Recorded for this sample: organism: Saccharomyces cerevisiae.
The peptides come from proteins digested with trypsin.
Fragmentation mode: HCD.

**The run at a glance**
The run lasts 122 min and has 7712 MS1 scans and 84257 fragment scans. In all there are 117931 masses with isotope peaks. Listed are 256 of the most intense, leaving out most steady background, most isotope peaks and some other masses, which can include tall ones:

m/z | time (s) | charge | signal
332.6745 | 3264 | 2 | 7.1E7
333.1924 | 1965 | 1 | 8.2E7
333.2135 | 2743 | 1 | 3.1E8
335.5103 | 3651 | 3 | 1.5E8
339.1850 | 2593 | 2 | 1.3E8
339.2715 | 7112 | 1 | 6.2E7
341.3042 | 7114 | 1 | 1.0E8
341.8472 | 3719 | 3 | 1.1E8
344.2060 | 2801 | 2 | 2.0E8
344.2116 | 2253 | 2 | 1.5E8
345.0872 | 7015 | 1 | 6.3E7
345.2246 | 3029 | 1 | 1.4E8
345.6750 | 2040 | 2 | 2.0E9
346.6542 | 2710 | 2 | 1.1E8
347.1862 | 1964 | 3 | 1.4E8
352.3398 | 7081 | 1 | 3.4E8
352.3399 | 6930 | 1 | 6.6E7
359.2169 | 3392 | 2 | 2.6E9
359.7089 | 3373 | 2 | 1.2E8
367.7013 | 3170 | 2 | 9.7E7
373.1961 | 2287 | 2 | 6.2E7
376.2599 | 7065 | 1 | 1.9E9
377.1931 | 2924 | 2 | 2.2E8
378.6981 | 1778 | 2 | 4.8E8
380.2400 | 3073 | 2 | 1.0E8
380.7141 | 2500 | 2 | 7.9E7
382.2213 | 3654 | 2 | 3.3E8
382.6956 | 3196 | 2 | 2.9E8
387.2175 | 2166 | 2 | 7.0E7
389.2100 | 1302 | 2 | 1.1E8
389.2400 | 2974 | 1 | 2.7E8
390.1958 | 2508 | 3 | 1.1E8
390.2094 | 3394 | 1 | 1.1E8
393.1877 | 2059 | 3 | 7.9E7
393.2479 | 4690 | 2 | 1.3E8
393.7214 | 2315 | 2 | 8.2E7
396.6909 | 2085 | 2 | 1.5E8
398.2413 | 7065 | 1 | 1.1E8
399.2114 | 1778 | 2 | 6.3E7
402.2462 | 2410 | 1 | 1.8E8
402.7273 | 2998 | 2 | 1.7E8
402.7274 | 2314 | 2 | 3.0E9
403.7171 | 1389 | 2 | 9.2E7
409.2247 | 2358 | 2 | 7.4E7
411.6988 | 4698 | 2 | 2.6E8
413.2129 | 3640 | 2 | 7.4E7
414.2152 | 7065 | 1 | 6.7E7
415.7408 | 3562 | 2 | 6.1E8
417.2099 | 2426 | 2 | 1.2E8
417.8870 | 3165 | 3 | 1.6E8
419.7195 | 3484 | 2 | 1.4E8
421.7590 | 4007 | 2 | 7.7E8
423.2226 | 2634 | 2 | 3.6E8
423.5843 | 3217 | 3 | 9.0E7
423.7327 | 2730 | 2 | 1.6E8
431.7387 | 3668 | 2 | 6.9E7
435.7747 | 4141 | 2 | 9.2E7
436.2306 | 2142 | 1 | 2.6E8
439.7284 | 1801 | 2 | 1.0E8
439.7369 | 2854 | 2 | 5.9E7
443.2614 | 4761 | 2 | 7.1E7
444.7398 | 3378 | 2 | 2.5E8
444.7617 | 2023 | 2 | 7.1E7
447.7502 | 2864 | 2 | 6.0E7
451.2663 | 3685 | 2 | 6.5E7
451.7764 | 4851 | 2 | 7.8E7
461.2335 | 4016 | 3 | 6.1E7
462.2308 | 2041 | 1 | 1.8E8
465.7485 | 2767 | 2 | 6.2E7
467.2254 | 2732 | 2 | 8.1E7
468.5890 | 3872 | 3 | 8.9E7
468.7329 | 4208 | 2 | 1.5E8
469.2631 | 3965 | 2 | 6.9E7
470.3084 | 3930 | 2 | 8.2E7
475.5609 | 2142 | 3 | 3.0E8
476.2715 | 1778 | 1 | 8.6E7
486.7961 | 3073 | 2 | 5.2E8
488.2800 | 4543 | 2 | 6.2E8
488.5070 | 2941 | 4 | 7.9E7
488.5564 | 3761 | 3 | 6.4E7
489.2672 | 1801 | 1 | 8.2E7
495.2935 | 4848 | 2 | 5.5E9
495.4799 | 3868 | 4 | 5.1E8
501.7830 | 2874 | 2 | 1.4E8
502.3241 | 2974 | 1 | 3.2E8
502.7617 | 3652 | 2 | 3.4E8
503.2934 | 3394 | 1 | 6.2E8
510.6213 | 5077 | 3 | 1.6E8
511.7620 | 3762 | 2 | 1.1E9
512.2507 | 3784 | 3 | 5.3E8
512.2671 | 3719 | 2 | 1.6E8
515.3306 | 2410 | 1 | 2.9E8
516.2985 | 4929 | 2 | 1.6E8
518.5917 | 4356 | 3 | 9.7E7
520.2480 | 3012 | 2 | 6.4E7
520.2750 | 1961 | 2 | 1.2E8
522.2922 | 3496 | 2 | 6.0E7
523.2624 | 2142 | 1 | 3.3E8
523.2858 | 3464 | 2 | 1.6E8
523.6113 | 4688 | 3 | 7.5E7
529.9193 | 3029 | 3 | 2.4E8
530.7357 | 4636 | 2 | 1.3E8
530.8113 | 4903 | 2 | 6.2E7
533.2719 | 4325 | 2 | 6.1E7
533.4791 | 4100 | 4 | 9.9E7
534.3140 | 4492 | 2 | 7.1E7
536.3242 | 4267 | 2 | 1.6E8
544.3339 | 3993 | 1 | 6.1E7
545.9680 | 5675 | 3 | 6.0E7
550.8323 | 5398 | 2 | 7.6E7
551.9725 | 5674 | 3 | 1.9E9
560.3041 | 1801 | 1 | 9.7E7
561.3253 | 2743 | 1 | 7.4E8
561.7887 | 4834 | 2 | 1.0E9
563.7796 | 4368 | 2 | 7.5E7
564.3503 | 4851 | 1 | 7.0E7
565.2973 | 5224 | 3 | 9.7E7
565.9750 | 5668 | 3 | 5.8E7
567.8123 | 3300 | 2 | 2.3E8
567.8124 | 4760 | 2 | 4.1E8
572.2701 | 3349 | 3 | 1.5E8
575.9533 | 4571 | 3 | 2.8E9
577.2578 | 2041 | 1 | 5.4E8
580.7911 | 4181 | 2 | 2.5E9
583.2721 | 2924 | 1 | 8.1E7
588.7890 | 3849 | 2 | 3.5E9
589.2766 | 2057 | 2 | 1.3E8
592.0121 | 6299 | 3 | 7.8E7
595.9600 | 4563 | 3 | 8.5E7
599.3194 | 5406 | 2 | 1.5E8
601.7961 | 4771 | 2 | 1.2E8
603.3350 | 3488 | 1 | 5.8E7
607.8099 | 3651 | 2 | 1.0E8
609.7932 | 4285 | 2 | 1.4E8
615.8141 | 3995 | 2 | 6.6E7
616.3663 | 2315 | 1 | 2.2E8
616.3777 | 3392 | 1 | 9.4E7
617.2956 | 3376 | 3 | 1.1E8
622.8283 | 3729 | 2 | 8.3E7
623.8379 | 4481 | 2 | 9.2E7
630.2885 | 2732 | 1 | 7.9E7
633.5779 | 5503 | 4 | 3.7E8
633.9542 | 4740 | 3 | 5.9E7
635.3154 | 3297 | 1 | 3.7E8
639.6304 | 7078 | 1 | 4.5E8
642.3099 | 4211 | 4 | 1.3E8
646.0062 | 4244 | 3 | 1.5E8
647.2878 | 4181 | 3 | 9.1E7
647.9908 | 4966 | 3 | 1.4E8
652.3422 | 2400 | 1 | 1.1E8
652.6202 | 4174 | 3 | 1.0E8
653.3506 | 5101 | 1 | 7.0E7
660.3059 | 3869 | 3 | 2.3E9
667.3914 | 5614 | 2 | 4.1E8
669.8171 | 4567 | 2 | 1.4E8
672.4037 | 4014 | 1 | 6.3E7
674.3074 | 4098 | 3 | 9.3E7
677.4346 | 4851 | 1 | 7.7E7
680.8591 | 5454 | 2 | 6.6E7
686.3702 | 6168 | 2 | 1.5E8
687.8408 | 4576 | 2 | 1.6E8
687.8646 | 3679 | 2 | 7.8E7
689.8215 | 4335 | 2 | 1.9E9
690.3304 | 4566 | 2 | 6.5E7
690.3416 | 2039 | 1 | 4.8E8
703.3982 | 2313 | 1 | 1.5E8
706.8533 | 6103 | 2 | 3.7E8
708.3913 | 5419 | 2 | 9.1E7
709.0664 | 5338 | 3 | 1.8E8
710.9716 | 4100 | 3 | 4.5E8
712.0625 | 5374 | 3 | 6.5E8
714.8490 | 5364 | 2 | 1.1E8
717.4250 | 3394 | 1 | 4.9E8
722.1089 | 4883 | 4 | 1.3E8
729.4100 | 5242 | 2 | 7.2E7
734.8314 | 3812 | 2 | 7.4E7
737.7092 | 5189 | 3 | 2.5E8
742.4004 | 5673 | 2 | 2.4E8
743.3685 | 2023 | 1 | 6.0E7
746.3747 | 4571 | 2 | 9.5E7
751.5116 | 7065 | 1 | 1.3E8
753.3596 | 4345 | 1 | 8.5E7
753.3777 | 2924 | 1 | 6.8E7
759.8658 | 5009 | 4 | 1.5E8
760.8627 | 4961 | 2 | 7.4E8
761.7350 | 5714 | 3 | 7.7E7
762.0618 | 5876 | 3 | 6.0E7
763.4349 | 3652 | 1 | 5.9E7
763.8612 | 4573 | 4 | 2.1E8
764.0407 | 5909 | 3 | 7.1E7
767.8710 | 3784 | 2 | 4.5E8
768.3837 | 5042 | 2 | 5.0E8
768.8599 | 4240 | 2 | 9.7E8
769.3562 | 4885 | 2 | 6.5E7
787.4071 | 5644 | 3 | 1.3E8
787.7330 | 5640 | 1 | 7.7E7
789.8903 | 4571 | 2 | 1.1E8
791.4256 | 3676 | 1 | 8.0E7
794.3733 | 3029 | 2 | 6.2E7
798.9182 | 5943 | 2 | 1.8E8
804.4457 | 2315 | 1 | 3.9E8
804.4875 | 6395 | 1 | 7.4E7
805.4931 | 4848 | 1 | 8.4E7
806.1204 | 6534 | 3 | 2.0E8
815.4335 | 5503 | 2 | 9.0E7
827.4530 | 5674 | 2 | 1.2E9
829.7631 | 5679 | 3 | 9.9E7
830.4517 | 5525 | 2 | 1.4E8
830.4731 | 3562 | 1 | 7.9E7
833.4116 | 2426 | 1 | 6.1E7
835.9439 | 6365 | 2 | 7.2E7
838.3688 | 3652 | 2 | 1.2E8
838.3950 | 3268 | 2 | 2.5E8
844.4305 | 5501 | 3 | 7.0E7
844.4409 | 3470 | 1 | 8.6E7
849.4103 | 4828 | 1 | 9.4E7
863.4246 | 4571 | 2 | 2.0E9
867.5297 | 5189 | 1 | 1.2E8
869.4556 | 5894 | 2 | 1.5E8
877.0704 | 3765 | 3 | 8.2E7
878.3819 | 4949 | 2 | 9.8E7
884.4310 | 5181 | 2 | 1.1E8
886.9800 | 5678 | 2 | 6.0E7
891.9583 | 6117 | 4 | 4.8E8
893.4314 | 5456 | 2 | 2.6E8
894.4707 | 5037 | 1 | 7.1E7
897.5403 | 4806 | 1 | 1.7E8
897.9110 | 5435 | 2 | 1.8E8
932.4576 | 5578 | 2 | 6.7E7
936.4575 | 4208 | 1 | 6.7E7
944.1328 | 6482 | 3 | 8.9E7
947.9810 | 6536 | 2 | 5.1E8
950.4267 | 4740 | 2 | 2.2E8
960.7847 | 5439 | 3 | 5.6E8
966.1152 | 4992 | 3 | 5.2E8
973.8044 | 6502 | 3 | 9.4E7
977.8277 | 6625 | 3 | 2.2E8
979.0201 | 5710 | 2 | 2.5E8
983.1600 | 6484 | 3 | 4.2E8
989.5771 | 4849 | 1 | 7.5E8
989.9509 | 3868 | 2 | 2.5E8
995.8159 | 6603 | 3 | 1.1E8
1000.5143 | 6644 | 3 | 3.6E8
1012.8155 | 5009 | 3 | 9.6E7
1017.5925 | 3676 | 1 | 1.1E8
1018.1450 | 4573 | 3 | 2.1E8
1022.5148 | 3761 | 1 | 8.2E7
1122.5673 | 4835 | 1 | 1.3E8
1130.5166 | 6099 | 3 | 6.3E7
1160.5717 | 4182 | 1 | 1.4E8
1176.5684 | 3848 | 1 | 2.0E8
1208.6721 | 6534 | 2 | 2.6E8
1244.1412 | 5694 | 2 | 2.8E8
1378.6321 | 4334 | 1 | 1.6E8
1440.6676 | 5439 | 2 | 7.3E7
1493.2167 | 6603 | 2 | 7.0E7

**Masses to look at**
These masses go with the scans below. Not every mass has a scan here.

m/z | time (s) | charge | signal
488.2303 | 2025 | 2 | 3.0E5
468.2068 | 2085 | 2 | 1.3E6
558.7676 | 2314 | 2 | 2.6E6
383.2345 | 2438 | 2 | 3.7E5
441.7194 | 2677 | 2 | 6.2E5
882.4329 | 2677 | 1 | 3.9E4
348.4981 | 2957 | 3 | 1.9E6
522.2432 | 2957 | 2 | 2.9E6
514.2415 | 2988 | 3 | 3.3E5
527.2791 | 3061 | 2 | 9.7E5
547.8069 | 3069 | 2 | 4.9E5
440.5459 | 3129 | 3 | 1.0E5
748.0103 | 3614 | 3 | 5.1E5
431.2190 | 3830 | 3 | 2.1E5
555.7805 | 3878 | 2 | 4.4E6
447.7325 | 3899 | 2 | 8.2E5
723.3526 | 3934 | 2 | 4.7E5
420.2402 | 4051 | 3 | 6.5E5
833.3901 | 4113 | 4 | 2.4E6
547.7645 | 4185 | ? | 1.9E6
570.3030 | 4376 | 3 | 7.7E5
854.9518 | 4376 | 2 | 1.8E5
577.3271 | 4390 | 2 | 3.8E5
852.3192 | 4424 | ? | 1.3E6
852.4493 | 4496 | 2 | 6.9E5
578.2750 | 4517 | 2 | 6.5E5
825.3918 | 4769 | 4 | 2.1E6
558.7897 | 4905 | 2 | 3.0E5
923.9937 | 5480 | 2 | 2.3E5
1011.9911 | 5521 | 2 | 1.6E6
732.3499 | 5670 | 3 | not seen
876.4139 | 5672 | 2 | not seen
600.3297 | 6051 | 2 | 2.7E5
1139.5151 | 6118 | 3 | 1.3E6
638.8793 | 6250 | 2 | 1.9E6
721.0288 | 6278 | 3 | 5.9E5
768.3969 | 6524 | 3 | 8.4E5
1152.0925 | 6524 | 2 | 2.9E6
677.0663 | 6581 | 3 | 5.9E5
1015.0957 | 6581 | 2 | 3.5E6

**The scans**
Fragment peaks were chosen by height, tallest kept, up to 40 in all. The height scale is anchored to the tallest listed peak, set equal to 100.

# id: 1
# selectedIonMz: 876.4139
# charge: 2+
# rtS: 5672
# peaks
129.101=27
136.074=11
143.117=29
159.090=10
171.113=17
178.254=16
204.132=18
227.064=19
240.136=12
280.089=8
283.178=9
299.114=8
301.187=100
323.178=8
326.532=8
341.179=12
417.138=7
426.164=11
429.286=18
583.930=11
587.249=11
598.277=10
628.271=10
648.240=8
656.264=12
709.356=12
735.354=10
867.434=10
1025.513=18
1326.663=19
Putative peptide: NC[+71.0371]QDGTQMVFQKPGK
Match confidence: 60%
Peak assignments: 204.132 (y2 +GK); 301.187 (y3 +P); 429.286 (y4 +K); 129.101 (y1-H2O); 283.178 (y3-H2O)

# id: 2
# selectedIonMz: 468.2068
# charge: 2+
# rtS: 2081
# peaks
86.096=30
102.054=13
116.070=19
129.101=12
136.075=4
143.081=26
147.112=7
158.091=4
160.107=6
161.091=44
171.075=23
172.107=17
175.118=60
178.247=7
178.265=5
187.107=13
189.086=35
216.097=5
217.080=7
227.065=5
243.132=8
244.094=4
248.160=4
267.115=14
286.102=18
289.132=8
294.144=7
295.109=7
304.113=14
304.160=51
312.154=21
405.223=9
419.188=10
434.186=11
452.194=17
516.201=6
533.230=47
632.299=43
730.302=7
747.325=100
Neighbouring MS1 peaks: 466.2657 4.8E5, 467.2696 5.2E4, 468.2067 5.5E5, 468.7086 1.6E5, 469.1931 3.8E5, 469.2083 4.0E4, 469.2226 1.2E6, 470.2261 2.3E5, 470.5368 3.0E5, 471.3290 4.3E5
Putative peptide: STDVNDER
Match confidence: 99%
Peak assignments: 175.118 (y1 +R); 304.160 (y2 +E); 419.188 (y3 +D); 533.230 (y4 +N); 267.115 (y4²⁺); 632.299 (y5 +V); 747.325 (y6 +D); 189.086 (b2 +ST); 304.113 (b3 +D); 158.091 (y1-NH3); 516.201 (y4-NH3); 730.302 (y6-NH3); 171.075 (b2-H2O); 286.102 (b3-H2O); 161.091 (a2); 217.080 (internal TD); 102.054 (immonium E)

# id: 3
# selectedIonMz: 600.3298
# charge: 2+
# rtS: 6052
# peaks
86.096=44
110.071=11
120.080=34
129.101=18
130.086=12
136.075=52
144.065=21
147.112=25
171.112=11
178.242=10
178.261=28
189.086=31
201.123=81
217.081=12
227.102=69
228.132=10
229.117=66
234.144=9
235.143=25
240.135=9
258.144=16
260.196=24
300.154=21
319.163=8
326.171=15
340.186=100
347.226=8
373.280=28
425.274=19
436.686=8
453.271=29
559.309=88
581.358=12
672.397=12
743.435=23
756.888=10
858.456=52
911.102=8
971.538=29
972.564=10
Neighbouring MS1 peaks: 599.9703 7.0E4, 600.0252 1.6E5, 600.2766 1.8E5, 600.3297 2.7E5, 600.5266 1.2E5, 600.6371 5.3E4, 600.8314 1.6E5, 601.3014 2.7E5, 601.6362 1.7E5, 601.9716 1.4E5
Putative peptide: DLLDAIPDISK
Match confidence: 99%
Peak assignments: 147.112 (y1 +K); 234.144 (y2 +S); 347.226 (y3 +I); 559.309 (y5 +PD); 672.397 (y6 +I); 743.435 (y7 +A); 858.456 (y8 +D); 971.538 (y9 +L); 229.117 (b2 +DL); 129.101 (y1-H2O); 130.086 (y1-NH3); 201.123 (a2); 300.154 (internal LDA); 326.171 (internal IPD); 86.096 (immonium L/I)

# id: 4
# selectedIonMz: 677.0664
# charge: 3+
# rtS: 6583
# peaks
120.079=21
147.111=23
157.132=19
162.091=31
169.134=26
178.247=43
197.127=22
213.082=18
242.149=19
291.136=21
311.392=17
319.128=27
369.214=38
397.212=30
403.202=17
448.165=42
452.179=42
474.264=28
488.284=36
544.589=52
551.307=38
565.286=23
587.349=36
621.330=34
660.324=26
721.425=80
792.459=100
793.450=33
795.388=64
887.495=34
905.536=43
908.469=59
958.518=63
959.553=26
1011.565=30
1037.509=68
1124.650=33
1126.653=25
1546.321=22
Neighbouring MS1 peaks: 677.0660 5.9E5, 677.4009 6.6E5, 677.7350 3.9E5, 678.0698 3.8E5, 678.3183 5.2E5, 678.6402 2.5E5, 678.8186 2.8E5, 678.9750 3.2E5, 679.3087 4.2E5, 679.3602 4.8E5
Putative peptide: IGAVFVPVGGGGLIAGIGAYLK
Match confidence: 90%
Peak assignments: 147.111 (y1 +K); 721.425 (y7); 792.459 (y8 +A); 905.536 (y9 +I); 242.149 (b3 +IGA); 488.284 (b5 +VF); 587.349 (b6 +V); 1011.565 (b12); 1124.650 (b13 +L); 120.079 (immonium F)

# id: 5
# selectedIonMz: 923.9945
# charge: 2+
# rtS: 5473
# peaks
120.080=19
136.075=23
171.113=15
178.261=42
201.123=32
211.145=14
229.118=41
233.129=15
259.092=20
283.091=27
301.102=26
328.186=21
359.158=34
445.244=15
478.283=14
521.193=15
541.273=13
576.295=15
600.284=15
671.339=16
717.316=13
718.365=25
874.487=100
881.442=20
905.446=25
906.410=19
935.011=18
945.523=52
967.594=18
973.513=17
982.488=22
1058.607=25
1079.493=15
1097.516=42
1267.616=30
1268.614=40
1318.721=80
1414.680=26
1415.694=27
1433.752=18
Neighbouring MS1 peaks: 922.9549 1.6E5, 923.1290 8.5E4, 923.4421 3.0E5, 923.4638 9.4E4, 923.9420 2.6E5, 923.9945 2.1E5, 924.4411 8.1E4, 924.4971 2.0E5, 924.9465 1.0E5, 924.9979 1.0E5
Putative peptide: GIVGSDPYLAPEVITSTK
Match confidence: 90%
Peak assignments: 874.487 (y8); 945.523 (y9 +A); 1058.607 (y10 +L); 1318.721 (y12 +PY); 1433.752 (y13 +D); 171.113 (b2 +GI); 359.158 (internal VGSD); 445.244 (internal PYLA); 671.339 (internal PYLAPE); 136.075 (immonium Y)

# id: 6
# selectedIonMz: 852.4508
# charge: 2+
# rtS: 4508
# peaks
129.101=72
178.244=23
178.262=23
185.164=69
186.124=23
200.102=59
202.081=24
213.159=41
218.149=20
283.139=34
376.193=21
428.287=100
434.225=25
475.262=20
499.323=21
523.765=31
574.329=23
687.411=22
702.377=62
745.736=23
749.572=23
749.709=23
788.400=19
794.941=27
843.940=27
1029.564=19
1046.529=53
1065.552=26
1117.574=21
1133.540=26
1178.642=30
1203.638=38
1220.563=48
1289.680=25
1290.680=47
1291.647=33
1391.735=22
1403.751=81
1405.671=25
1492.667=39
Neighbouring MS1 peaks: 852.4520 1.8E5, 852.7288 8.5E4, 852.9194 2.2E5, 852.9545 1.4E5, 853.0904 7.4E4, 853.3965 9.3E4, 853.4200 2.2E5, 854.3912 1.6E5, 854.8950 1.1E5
Putative peptide: AQLTSSSGGN(deam)IIVVSNR
Match confidence: 90%
Peak assignments: 376.193 (y3 +SNR); 475.262 (y4 +V); 574.329 (y5 +V); 687.411 (y6 +I); 1029.564 (y10); 1203.638 (y12 +SS); 1290.680 (y13 +S); 1391.735 (y14 +T); 200.102 (b2 +AQ); 843.940 (parent-NH3²⁺); 202.081 (internal SGG)

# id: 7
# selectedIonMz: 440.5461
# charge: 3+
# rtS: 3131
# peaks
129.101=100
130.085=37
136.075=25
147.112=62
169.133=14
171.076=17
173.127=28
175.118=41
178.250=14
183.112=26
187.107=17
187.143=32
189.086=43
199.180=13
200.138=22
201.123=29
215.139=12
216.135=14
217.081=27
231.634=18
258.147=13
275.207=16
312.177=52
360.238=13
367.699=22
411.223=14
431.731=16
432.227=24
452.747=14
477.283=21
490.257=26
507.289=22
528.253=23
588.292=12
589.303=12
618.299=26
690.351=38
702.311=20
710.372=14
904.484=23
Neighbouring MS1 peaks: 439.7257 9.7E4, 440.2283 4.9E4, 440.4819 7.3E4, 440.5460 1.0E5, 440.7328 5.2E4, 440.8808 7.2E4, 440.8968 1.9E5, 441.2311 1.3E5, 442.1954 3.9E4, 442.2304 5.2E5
Putative peptide: RFWQSSTDHR
Match confidence: 85%
Peak assignments: 175.118 (y1 +R); 312.177 (y2 +H); 528.253 (y4 +TD); 702.311 (y6 +SS); 490.257 (b3 +RFW)

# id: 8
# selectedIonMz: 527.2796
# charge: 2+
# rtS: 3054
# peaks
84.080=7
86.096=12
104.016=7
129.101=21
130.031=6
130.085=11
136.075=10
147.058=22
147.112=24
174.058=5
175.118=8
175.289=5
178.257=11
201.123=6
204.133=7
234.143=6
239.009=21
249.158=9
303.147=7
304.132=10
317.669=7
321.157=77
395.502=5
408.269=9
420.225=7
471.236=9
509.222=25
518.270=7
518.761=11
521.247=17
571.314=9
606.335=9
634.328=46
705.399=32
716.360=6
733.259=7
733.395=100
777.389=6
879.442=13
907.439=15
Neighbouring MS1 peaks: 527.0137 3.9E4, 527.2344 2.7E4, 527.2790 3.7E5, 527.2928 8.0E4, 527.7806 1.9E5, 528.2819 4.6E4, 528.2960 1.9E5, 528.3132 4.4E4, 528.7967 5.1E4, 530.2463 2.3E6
Putative peptide: RYSNLVC[+71.0371]K
Match confidence: 90%
Peak assignments: 147.112 (y1 +K); 321.157 (y2 +C[+71.0371]); 420.225 (y3 +V); 521.247 (b4); 634.328 (b5 +L); 317.669 (b5²⁺); 733.395 (b6 +V); 907.439 (b7 +C[+71.0371]); 129.101 (y1-H2O); 130.085 (y1-NH3); 304.132 (y2-NH3); 879.442 (y7-H2O); 303.147 (b2-NH3); 606.335 (a5); 705.399 (a6); 518.270 (parent-H2O²⁺); 518.761 (parent-NH3²⁺); 84.080 (immonium K-NH3); 86.096 (immonium L/I); 136.075 (immonium Y)

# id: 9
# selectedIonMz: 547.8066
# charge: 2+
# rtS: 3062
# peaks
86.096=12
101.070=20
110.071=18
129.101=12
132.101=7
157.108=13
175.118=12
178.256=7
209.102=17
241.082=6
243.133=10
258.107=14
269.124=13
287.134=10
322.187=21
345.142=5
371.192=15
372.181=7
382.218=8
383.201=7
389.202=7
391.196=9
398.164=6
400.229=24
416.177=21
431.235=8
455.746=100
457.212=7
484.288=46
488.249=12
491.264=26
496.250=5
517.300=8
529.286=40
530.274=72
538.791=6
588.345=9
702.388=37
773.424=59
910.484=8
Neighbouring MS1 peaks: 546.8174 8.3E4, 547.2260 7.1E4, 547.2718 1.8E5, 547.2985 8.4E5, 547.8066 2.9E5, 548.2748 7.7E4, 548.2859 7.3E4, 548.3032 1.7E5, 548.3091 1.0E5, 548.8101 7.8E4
Putative peptide: LAHANAQTIR
Match confidence: 99%
Peak assignments: 175.118 (y1 +R); 588.345 (y5); 702.388 (y6 +N); 773.424 (y7 +A); 910.484 (y8 +H); 455.746 (y8²⁺); 491.264 (y9²⁺ +A); 322.187 (b3 +LAH); 157.108 (y1-H2O); 209.102 (internal AH); 86.096 (immonium L/I); 101.070 (immonium Q); 110.071 (immonium H)

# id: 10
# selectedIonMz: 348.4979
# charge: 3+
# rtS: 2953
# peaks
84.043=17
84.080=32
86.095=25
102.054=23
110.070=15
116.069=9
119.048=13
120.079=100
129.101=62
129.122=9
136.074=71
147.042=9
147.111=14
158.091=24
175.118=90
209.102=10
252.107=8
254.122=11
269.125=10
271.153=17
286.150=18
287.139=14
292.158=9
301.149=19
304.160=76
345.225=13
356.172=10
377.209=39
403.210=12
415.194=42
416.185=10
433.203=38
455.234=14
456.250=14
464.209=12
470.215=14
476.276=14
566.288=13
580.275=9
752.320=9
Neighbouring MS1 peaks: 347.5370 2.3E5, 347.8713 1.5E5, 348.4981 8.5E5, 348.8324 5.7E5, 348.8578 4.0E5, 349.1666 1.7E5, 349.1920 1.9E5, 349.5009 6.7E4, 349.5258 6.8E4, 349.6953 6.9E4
Putative peptide: YKGDFEER
Match confidence: 99%
Peak assignments: 175.118 (y1 +R); 304.160 (y2 +E); 433.203 (y3 +E); 580.275 (y4 +F); 752.320 (y6 +GD); 464.209 (b4); 158.091 (y1-NH3); 286.150 (y2-H2O); 287.139 (y2-NH3); 415.194 (y3-H2O); 301.149 (internal KGD); 84.043 (immonium E-H2O); 84.080 (immonium K-NH3); 102.054 (immonium E); 120.079 (immonium F); 136.074 (immonium Y)

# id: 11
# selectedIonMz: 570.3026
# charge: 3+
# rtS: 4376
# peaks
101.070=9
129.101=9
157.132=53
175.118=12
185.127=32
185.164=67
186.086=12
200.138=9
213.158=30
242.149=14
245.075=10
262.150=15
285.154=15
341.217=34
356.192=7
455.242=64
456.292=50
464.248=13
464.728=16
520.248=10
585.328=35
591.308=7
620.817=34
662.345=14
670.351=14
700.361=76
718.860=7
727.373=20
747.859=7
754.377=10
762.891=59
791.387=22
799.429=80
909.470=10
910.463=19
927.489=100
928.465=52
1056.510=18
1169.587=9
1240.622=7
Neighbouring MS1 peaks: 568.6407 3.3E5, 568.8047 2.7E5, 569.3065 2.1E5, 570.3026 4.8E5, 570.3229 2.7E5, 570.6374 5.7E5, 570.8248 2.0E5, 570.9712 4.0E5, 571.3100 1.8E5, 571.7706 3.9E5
Putative peptide: ALANVALQHEASLESR
Match confidence: 99%
Peak assignments: 175.118 (y1 +R); 262.150 (y2 +S); 591.308 (y5 +SLE); 662.345 (y6 +A); 791.387 (y7 +E); 464.728 (y8²⁺ +H); 1056.510 (y9 +Q); 1169.587 (y10 +L); 1240.622 (y11 +A); 620.817 (y11²⁺); 670.351 (y12²⁺ +V); 727.373 (y13²⁺ +N); 762.891 (y14²⁺ +A); 185.127 (b2 +AL); 520.248 (y9-NH3²⁺); 718.860 (y13-NH3²⁺); 754.377 (y14-NH3²⁺); 157.132 (a2); 285.154 (internal ANV); 356.192 (internal ANVA); 101.070 (immonium Q)

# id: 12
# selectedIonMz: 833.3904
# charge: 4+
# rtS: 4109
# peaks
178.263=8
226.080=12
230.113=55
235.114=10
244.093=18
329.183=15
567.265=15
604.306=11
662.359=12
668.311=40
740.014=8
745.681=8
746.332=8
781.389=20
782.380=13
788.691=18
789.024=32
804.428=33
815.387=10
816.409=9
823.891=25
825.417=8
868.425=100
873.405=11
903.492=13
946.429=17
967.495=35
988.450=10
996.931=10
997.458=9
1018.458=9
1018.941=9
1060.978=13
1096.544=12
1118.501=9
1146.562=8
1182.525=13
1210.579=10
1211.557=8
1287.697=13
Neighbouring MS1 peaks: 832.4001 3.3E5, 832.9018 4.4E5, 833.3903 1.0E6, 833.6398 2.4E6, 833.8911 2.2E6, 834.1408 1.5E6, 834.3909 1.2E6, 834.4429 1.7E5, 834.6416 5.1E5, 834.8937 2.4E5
Putative peptide: TQVPHVYTM[+31.9898]SPTKEEMTQNEVSITC[+71.0371]M[+15.9949]VK
Match confidence: 20%
Other possibilities: TQVPHVYTMSPTKEEM[+31.9898]TQNEVSITC[+71.0371]M[+15.9949]VK, probability 15%
Too few site-determining ions to place the modification firmly.
Peak assignments, taking the likeliest candidate: 567.265 (y4); 668.311 (y5 +T); 781.389 (y6 +I); 868.425 (y7 +S); 967.495 (y8 +V); 1096.544 (y9 +E); 1210.579 (y10 +N); 230.113 (b2 +TQ); 329.183 (b3 +V); 662.359 (b6 +PHV); 825.417 (b7 +Y); 946.429 (b16²⁺); 1060.978 (b18²⁺ +TQ); 745.681 (b19³⁺ +N); 1182.525 (b20²⁺ +E); 788.691 (b20³⁺); 804.428 (y7-CH4SO); 903.492 (y8-CH4SO); 988.450 (b17-NH3²⁺); 226.080 (internal NE-H2O); 244.093 (internal NE); 789.024 (b20³⁺ 13C)

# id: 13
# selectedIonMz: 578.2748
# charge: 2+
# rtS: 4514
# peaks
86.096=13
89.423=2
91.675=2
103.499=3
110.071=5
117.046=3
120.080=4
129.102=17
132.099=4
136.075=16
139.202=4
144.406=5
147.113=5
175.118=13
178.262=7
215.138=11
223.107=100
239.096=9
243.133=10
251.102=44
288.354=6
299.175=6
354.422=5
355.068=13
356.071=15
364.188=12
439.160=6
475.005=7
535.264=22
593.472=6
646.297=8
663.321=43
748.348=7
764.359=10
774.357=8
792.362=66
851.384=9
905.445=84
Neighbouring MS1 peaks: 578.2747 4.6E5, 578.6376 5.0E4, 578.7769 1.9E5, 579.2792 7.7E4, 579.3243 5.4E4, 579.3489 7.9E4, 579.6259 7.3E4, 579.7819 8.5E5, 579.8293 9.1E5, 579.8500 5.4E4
Putative peptide: SYLEQSWSR
Match confidence: 99%
Peak assignments: 175.118 (y1 +R); 535.264 (y4 +SWS); 663.321 (y5 +Q); 792.362 (y6 +E); 905.445 (y7 +L); 251.102 (b2 +SY); 364.188 (b3 +L); 646.297 (y5-NH3); 774.357 (y6-H2O); 223.107 (a2); 215.138 (internal LE-CO); 243.133 (internal LE); 86.096 (immonium L/I); 136.075 (immonium Y)

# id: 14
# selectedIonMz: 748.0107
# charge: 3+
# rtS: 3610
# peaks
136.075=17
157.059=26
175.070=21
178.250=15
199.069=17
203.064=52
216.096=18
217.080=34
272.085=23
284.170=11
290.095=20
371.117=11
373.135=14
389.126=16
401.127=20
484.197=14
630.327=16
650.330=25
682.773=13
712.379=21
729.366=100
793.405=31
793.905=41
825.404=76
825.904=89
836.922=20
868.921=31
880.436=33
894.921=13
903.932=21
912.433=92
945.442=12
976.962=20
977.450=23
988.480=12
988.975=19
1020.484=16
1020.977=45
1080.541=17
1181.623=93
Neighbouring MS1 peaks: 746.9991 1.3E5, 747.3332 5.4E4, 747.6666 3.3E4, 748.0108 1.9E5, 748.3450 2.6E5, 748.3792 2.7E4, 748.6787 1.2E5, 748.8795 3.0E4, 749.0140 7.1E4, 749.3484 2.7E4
Putative peptide: SDSESSPM(ox)SHPNLNLQQQAR
Match confidence: 90%
Peak assignments: 630.327 (y5); 1181.623 (y10); 825.404 (y14²⁺); 868.921 (y15²⁺ +S); 912.433 (y16²⁺ +S); 976.962 (y17²⁺ +E); 1020.484 (y18²⁺ +S); 203.064 (b2 +SD); 290.095 (b3 +S); 793.405 (y14-CH4SO²⁺); 836.922 (y15-CH4SO²⁺); 880.436 (y16-CH4SO²⁺); 903.932 (y16-NH3²⁺); 988.480 (y18-CH4SO²⁺); 272.085 (b3-H2O); 401.127 (b4-H2O); 175.070 (a2); 199.069 (internal SE-H2O); 217.080 (internal SE); 793.905 (y14-CH4SO²⁺ 13C); 825.904 (y14²⁺ 13C); 988.975 (y18-CH4SO²⁺ 13C)

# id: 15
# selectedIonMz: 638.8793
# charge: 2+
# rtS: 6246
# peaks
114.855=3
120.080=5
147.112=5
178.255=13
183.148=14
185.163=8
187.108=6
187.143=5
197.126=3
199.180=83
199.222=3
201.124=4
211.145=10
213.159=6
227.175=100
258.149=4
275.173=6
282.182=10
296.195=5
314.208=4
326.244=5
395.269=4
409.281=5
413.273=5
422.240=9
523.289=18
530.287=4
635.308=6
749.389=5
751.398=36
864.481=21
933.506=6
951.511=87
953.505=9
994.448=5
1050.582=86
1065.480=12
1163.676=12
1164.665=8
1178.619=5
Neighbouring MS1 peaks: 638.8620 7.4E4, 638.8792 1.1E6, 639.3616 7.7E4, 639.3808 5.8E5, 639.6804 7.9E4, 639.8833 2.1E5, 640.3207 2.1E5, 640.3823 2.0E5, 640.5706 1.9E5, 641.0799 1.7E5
Putative peptide: ILVSLLDTFQK
Match confidence: 99%
Peak assignments: 147.112 (y1 +K); 275.173 (y2 +Q); 422.240 (y3 +F); 523.289 (y4 +T); 751.398 (y6 +LD); 864.481 (y7 +L); 951.511 (y8 +S); 1050.582 (y9 +V); 1163.676 (y10 +L); 227.175 (b2 +IL); 326.244 (b3 +V); 413.273 (b4 +S); 258.149 (y2-NH3); 933.506 (y8-H2O); 395.269 (b4-H2O); 199.180 (a2); 185.163 (internal LV-CO); 187.108 (internal VS); 201.124 (internal SL); 213.159 (internal LV); 296.195 (internal SLL-H2O); 314.208 (internal SLL); 120.080 (immonium F)

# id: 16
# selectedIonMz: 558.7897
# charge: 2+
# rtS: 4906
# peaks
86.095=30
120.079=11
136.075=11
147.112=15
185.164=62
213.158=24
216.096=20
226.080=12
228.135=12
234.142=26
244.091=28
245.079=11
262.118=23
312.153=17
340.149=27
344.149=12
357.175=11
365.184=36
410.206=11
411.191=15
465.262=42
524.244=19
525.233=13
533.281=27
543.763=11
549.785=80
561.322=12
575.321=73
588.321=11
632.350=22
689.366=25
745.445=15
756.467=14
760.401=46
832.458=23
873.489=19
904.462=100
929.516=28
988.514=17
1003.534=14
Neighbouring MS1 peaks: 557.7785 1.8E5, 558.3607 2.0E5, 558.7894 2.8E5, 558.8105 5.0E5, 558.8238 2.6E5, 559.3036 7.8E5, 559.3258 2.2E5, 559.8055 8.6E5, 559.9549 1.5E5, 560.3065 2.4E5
Putative peptide: QDIANPIMSK
Match confidence: 99%
Peak assignments: 147.112 (y1 +K); 234.142 (y2 +S); 365.184 (y3 +M); 575.321 (y5 +PI); 689.366 (y6 +N); 760.401 (y7 +A); 873.489 (y8 +I); 988.514 (y9 +D); 244.091 (b2 +QD); 357.175 (b3 +I); 226.080 (b2-H2O); 340.149 (b3-NH3); 410.206 (b4-H2O); 411.191 (b4-NH3); 524.244 (b5-H2O); 525.233 (b5-NH3); 216.096 (a2); 549.785 (parent-H2O²⁺); 86.095 (immonium L/I)

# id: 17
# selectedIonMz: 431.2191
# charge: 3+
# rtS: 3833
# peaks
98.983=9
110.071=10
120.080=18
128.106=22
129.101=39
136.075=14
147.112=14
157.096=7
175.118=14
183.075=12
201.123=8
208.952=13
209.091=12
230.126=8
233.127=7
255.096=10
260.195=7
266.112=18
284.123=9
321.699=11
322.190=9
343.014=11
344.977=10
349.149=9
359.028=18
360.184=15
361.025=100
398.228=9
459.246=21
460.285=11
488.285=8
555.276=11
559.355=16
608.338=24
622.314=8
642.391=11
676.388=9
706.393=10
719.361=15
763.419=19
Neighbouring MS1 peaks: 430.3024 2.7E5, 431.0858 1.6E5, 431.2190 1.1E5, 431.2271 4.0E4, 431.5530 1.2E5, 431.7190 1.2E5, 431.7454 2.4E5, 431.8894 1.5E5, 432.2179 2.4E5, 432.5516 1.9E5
Putative peptide: ESLKDPYHFR
Match confidence: 99%
Peak assignments: 175.118 (y1 +R); 322.190 (y2 +F); 459.246 (y3 +H); 230.126 (y3²⁺); 622.314 (y4 +Y); 719.361 (y5 +P); 360.184 (y5²⁺); 555.276 (b5-H2O); 110.071 (immonium H); 120.080 (immonium F); 136.075 (immonium Y)

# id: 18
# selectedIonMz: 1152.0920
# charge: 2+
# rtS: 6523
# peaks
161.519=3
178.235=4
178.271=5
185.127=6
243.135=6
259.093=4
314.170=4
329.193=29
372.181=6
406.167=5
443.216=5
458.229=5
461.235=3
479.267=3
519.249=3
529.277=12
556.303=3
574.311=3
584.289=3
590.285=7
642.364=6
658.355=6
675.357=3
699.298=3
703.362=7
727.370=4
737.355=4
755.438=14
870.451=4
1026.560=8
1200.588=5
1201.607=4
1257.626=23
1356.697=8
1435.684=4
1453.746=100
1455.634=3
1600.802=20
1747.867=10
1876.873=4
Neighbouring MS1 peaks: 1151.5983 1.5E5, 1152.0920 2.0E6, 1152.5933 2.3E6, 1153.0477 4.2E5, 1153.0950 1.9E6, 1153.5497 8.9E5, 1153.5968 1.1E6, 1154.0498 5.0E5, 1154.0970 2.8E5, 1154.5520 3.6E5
Putative peptide: LALEEFFPVGC[+71.0371]GVDIIAEPGR
Match confidence: 90%
Peak assignments: 329.193 (y3 +PGR); 458.229 (y4 +E); 529.277 (y5 +A); 642.364 (y6 +I); 755.438 (y7 +I); 870.451 (y8 +D); 1026.560 (y10 +GV); 1200.588 (y11 +C[+71.0371]); 1257.626 (y12 +G); 1356.697 (y13 +V); 1453.746 (y14 +P); 727.370 (y14²⁺); 1600.802 (y15 +F); 1747.867 (y16 +F); 185.127 (b2 +LA); 556.303 (b5 +LEE); 703.362 (b6 +F); 243.135 (internal LE); 259.093 (internal EE); 314.170 (internal ALE)

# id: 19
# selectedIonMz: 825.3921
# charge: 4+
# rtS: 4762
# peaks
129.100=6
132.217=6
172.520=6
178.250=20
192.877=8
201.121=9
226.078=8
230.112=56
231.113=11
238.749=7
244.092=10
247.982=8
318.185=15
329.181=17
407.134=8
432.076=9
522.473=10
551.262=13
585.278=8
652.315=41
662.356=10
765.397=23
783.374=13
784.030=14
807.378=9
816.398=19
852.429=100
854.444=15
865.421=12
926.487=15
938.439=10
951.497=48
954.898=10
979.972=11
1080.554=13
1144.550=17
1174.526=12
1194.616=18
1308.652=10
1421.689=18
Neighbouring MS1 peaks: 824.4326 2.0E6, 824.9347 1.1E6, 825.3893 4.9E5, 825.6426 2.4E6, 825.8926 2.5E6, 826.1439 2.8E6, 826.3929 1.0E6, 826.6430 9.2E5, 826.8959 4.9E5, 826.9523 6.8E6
Putative peptide: TQVPHVYTMSPTKEEM[+15.9949]TQNEVSITC[+71.0371]MVK
Match confidence: 75%
Other possibilities: TQVPHVYTM[+15.9949]SPTKEEMTQNEVSITC[+71.0371]MVK, probability 10%
Too few site-determining ions to place the modification firmly.
Peak assignments, taking the likeliest candidate: 551.262 (y4); 652.315 (y5 +T); 765.397 (y6 +I); 852.429 (y7 +S); 951.497 (y8 +V); 1080.554 (y9 +E); 230.112 (b2 +TQ); 329.181 (b3 +V); 662.356 (b6 +PHV); 1144.550 (b10); 938.439 (b16²⁺); 1174.526 (b20²⁺); 201.121 (internal SI); 244.092 (internal NE)

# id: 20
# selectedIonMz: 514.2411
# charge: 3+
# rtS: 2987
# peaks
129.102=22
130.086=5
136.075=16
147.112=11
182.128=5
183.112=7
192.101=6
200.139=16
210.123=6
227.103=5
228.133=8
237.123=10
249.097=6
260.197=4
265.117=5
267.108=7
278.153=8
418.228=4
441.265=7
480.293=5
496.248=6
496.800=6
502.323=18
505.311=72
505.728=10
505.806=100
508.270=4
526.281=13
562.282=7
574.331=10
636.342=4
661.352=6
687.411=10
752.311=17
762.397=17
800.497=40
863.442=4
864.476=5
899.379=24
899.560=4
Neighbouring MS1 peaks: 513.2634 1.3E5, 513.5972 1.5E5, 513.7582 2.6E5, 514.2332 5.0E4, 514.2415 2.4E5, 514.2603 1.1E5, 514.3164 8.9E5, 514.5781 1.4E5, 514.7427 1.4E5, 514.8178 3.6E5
Putative peptide: no peptide assigned

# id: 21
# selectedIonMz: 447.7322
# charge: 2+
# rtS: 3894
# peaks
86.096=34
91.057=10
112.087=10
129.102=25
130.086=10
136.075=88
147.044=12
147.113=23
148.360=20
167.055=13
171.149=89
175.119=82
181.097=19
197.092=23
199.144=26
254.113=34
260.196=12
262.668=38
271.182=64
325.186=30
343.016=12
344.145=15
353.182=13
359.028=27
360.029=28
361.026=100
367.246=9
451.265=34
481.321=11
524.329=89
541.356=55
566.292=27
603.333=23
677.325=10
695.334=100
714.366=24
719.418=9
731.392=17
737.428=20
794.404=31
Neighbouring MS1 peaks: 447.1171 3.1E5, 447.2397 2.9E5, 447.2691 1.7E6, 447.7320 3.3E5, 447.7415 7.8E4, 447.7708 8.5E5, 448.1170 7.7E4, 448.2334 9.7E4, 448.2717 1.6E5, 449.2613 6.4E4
Putative peptide: YQDDLIK
Match confidence: 98%
Peak assignments: 147.113 (y1 +K); 260.196 (y2 +I); 603.333 (y5 +DDL); 731.392 (y6 +Q); 129.102 (y1-H2O); 130.086 (y1-NH3); 714.366 (y6-NH3); 86.096 (immonium L/I); 136.075 (immonium Y)

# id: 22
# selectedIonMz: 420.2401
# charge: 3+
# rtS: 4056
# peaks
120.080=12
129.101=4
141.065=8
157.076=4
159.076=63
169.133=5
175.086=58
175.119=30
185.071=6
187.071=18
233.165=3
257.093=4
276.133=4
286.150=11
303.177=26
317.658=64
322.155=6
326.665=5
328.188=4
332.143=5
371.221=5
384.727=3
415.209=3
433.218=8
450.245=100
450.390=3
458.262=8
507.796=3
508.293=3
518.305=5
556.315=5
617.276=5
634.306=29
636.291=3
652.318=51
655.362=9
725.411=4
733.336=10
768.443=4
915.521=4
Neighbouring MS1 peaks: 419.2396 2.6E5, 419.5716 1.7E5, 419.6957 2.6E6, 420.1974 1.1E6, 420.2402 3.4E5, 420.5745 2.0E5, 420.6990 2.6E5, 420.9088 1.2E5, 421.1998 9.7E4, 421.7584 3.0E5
Putative peptide: FPVFIHSQKR
Match confidence: 90%
Peak assignments: 175.119 (y1 +R); 518.305 (y4 +SQK); 655.362 (y5 +H); 328.188 (y5²⁺); 768.443 (y6 +I); 384.727 (y6²⁺); 915.521 (y7 +F); 458.262 (y7²⁺); 507.796 (y8²⁺ +V); 556.315 (y9²⁺ +P); 120.080 (immonium F); 508.293 (y8²⁺ 13C)

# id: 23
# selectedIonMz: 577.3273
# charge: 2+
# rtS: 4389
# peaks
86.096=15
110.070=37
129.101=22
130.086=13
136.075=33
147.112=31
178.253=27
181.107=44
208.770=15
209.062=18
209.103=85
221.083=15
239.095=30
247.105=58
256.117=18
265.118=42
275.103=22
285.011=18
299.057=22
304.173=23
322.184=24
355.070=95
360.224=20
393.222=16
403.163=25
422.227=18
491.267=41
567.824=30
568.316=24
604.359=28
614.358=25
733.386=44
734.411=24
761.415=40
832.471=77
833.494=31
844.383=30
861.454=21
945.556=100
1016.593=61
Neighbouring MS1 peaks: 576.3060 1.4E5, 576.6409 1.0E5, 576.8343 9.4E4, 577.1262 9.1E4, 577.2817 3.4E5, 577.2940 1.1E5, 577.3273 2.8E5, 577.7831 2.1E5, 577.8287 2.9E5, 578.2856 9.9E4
Putative peptide: HAIAFASIAPR
Match confidence: 99%
Peak assignments: 614.358 (y6); 761.415 (y7 +F); 832.471 (y8 +A); 945.556 (y9 +I); 1016.593 (y10 +A); 209.103 (b2 +HA); 322.184 (b3 +I); 393.222 (b4 +A); 304.173 (b3-H2O); 181.107 (a2); 568.316 (parent-H2O²⁺); 86.096 (immonium L/I); 110.070 (immonium H)

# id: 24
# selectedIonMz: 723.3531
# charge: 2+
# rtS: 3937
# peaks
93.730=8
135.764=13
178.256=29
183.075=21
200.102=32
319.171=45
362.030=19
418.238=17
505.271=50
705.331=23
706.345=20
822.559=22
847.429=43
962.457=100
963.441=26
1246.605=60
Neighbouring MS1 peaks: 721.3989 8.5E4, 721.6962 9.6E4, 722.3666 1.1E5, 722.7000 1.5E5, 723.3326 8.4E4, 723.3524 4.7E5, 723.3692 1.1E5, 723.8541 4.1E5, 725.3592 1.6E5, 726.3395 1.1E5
Putative peptide: AQGNIDNDLSVSGR
Match confidence: 90%
Peak assignments: 319.171 (y3 +SGR); 418.238 (y4 +V); 505.271 (y5 +S); 847.429 (y8 +NDL); 962.457 (y9 +D); 1246.605 (y12 +GNI); 200.102 (b2 +AQ); 183.075 (b2-NH3)

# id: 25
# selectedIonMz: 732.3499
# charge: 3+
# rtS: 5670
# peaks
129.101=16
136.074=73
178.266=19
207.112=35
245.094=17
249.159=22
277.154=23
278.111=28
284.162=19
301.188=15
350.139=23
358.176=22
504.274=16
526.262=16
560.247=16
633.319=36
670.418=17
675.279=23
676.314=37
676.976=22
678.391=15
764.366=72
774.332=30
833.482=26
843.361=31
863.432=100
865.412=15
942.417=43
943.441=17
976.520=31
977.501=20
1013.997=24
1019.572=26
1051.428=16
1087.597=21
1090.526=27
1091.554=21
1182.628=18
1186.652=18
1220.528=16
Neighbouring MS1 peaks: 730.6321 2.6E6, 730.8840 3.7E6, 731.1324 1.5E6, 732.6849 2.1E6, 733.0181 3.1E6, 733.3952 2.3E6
Putative peptide: PAPM(ox)ISDDVYNIVMENKDK
Match confidence: 90%
Peak assignments: 504.274 (y4); 633.319 (y5 +E); 764.366 (y6 +M); 863.432 (y7 +V); 976.520 (y8 +I); 526.262 (b5); 843.361 (b8 +SDD); 942.417 (b9 +V); 129.101 (y1-H2O); 136.074 (immonium Y)

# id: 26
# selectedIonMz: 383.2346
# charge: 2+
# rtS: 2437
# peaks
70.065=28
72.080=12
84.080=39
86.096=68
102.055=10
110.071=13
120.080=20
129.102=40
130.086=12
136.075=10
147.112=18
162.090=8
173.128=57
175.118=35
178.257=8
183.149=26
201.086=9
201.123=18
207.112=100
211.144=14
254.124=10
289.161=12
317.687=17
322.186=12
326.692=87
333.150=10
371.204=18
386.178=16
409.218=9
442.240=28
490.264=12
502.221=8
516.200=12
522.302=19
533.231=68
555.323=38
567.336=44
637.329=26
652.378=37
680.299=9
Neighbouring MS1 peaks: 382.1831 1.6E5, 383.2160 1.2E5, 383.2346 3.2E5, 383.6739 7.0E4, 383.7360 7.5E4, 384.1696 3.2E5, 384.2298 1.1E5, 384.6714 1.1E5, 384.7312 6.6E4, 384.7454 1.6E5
Putative peptide: IPLAHSK
Match confidence: 90%
Peak assignments: 147.112 (y1 +K); 371.204 (y3 +HS); 442.240 (y4 +A); 555.323 (y5 +L); 652.378 (y6 +P); 326.692 (y6²⁺); 211.144 (b2 +IP); 129.102 (y1-H2O); 130.086 (y1-NH3); 317.687 (y6-H2O²⁺); 183.149 (a2); 322.186 (internal LAH); 409.218 (internal LAHS); 70.065 (immonium P); 84.080 (immonium K-NH3); 86.096 (immonium L/I); 110.071 (immonium H)

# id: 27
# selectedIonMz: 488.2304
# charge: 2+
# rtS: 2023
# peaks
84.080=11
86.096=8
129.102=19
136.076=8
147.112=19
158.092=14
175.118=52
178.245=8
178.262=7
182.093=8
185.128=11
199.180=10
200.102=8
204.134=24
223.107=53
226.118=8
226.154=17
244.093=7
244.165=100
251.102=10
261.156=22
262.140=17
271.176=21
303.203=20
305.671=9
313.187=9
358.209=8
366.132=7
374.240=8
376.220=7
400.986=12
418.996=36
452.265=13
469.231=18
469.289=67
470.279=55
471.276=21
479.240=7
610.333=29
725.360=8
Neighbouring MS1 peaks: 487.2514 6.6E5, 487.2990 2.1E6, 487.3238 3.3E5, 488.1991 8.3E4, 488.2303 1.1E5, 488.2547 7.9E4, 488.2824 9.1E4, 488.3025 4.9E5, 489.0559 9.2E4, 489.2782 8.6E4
Putative peptide: SYDPHTQK
Match confidence: 95%
Peak assignments: 147.112 (y1 +K); 376.220 (y3 +TQ); 610.333 (y5 +PH); 305.671 (y5²⁺); 725.360 (y6 +D); 251.102 (b2 +SY); 366.132 (b3 +D); 129.102 (y1-H2O); 358.209 (y3-H2O); 223.107 (a2); 84.080 (immonium K-NH3); 136.076 (immonium Y)

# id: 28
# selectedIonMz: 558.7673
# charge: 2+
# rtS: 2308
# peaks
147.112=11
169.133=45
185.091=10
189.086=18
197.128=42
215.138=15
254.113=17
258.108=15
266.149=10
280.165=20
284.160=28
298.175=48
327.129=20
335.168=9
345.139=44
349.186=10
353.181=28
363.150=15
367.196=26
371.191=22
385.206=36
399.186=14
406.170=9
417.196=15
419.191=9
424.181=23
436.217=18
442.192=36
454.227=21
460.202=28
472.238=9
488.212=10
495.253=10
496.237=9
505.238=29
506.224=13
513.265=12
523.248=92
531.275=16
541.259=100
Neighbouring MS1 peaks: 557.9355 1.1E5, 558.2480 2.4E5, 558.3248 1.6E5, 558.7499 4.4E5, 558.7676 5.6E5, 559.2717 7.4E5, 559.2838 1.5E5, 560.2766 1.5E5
Putative peptide: none found

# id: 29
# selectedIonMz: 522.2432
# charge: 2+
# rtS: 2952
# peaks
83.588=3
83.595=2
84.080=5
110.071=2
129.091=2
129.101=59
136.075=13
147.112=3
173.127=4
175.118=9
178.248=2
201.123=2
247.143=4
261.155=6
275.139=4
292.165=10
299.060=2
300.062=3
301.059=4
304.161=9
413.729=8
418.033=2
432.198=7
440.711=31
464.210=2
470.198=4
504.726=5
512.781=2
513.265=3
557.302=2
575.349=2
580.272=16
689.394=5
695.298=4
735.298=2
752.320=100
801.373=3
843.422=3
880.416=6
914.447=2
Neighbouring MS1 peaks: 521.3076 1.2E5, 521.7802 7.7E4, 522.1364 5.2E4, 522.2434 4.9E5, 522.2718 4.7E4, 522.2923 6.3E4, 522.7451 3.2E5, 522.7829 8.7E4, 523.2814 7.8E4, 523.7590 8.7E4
Same neutral mass as scan 10, at another charge and at about the same time. Shared peaks include scan 10's b4, y1, y2, y4 and y6.
Putative peptide: YKGDFEER
Match confidence: 99%
Peak assignments: 175.118 (y1 +R); 304.161 (y2 +E); 580.272 (y4 +FE); 695.298 (y5 +D); 752.320 (y6 +G); 880.416 (y7 +K); 440.711 (y7²⁺); 292.165 (b2 +YK); 464.210 (b4 +GD); 735.298 (y6-NH3); 432.198 (y7-NH3²⁺); 275.139 (b2-NH3); 84.080 (immonium K-NH3); 136.075 (immonium Y)

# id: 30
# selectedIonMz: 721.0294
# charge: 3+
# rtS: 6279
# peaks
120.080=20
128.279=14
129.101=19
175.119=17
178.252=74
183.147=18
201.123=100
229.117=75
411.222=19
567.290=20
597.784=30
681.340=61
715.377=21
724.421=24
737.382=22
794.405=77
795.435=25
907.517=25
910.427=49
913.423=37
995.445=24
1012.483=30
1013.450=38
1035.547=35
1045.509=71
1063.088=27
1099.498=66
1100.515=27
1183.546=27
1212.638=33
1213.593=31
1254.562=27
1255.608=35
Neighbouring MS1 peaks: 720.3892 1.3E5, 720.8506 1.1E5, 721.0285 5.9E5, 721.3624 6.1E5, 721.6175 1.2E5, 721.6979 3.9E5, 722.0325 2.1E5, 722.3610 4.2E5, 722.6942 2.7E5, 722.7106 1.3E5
Putative peptide: FTHYTFESIGAILNYTQR
Match confidence: 90%
Peak assignments: 175.119 (y1 +R); 567.290 (y4 +YTQ); 681.340 (y5 +N); 794.405 (y6 +L); 907.517 (y7 +I); 1035.547 (y9 +GA); 1013.450 (b8); 1183.546 (b10 +IG); 1254.562 (b11 +A); 995.445 (b8-H2O); 120.080 (immonium F)

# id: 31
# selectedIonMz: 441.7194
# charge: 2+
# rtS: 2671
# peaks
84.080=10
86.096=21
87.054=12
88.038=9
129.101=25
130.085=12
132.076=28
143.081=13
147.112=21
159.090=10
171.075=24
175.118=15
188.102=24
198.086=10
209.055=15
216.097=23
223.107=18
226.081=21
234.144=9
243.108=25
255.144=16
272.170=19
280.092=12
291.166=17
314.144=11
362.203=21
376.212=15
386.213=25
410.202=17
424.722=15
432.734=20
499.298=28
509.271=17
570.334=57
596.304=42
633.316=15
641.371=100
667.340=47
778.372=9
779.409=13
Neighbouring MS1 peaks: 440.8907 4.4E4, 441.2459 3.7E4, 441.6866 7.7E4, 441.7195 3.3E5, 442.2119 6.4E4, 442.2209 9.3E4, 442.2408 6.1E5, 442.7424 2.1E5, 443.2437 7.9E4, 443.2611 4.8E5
Putative peptide: NTASFAGSK
Match confidence: 99%
Peak assignments: 147.112 (y1 +K); 234.144 (y2 +S); 291.166 (y3 +G); 362.203 (y4 +A); 509.271 (y5 +F); 596.304 (y6 +S); 667.340 (y7 +A); 216.097 (b2 +NT); 129.101 (y1-H2O); 130.085 (y1-NH3); 198.086 (b2-H2O); 87.054 (a1); 188.102 (a2); 84.080 (immonium K-NH3)

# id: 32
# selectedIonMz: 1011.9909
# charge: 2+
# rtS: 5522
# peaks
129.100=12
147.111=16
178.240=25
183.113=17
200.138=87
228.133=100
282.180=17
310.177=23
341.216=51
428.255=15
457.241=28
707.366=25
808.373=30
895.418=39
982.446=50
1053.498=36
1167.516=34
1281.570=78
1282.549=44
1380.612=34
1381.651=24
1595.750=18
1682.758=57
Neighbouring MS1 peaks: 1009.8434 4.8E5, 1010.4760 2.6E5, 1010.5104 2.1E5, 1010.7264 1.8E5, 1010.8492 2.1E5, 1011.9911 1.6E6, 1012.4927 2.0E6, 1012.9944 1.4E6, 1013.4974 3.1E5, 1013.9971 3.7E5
Putative peptide: NLLSNTVNNASSTSYFYK
Match confidence: 99%
Peak assignments: 147.111 (y1 +K); 310.177 (y2 +Y); 457.241 (y3 +F); 808.373 (y6 +TSY); 895.418 (y7 +S); 982.446 (y8 +S); 1053.498 (y9 +A); 1167.516 (y10 +N); 1281.570 (y11 +N); 1595.750 (y14 +NTV); 1682.758 (y15 +S); 228.133 (b2 +NL); 341.216 (b3 +L); 428.255 (b4 +S); 129.100 (y1-H2O); 200.138 (a2)

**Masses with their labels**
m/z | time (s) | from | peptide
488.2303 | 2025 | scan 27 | SYDPHTQK
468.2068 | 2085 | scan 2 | STDVNDER
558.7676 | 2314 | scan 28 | unknown
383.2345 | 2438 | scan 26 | IPLAHSK
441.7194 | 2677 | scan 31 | NTASFAGSK
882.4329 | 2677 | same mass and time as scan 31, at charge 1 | NTASFAGSK
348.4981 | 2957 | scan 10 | YKGDFEER
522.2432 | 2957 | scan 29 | YKGDFEER
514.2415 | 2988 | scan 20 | unknown
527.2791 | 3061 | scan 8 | RYSNLVC[+71.0371]K
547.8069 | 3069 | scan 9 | LAHANAQTIR
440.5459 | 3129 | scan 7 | RFWQSSTDHR
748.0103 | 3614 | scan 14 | SDSESSPM(ox)SHPNLNLQQQAR
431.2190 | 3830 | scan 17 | ESLKDPYHFR
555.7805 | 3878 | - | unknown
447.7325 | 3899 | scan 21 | YQDDLIK
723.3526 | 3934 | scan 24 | AQGNIDNDLSVSGR
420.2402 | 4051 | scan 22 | FPVFIHSQKR
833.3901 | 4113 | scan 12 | TQVPHVYTM[+31.9898]SPTKEEMTQNEVSITC[+71.0371]M[+15.9949]VK (only a guess)
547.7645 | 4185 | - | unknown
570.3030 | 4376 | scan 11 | ALANVALQHEASLESR
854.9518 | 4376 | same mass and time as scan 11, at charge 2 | ALANVALQHEASLESR
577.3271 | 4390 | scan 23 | HAIAFASIAPR
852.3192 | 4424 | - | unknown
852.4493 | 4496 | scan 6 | AQLTSSSGGN(deam)IIVVSNR
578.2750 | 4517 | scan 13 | SYLEQSWSR
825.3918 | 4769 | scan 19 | TQVPHVYTMSPTKEEM[+15.9949]TQNEVSITC[+71.0371]MVK (site uncertain)
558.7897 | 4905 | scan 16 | QDIANPIMSK
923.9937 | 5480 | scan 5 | GIVGSDPYLAPEVITSTK
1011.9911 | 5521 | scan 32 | NLLSNTVNNASSTSYFYK
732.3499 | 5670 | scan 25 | PAPM(ox)ISDDVYNIVMENKDK
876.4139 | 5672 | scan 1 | NC[+71.0371]QDGTQMVFQKPGK (uncertain)
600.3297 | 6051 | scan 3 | DLLDAIPDISK
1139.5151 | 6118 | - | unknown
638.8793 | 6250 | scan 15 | ILVSLLDTFQK
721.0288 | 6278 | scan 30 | FTHYTFESIGAILNYTQR
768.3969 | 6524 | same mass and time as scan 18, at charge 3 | LALEEFFPVGC[+71.0371]GVDIIAEPGR
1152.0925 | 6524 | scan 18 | LALEEFFPVGC[+71.0371]GVDIIAEPGR
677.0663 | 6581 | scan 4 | IGAVFVPVGGGGLIAGIGAYLK
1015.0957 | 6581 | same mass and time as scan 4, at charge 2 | IGAVFVPVGGGGLIAGIGAYLK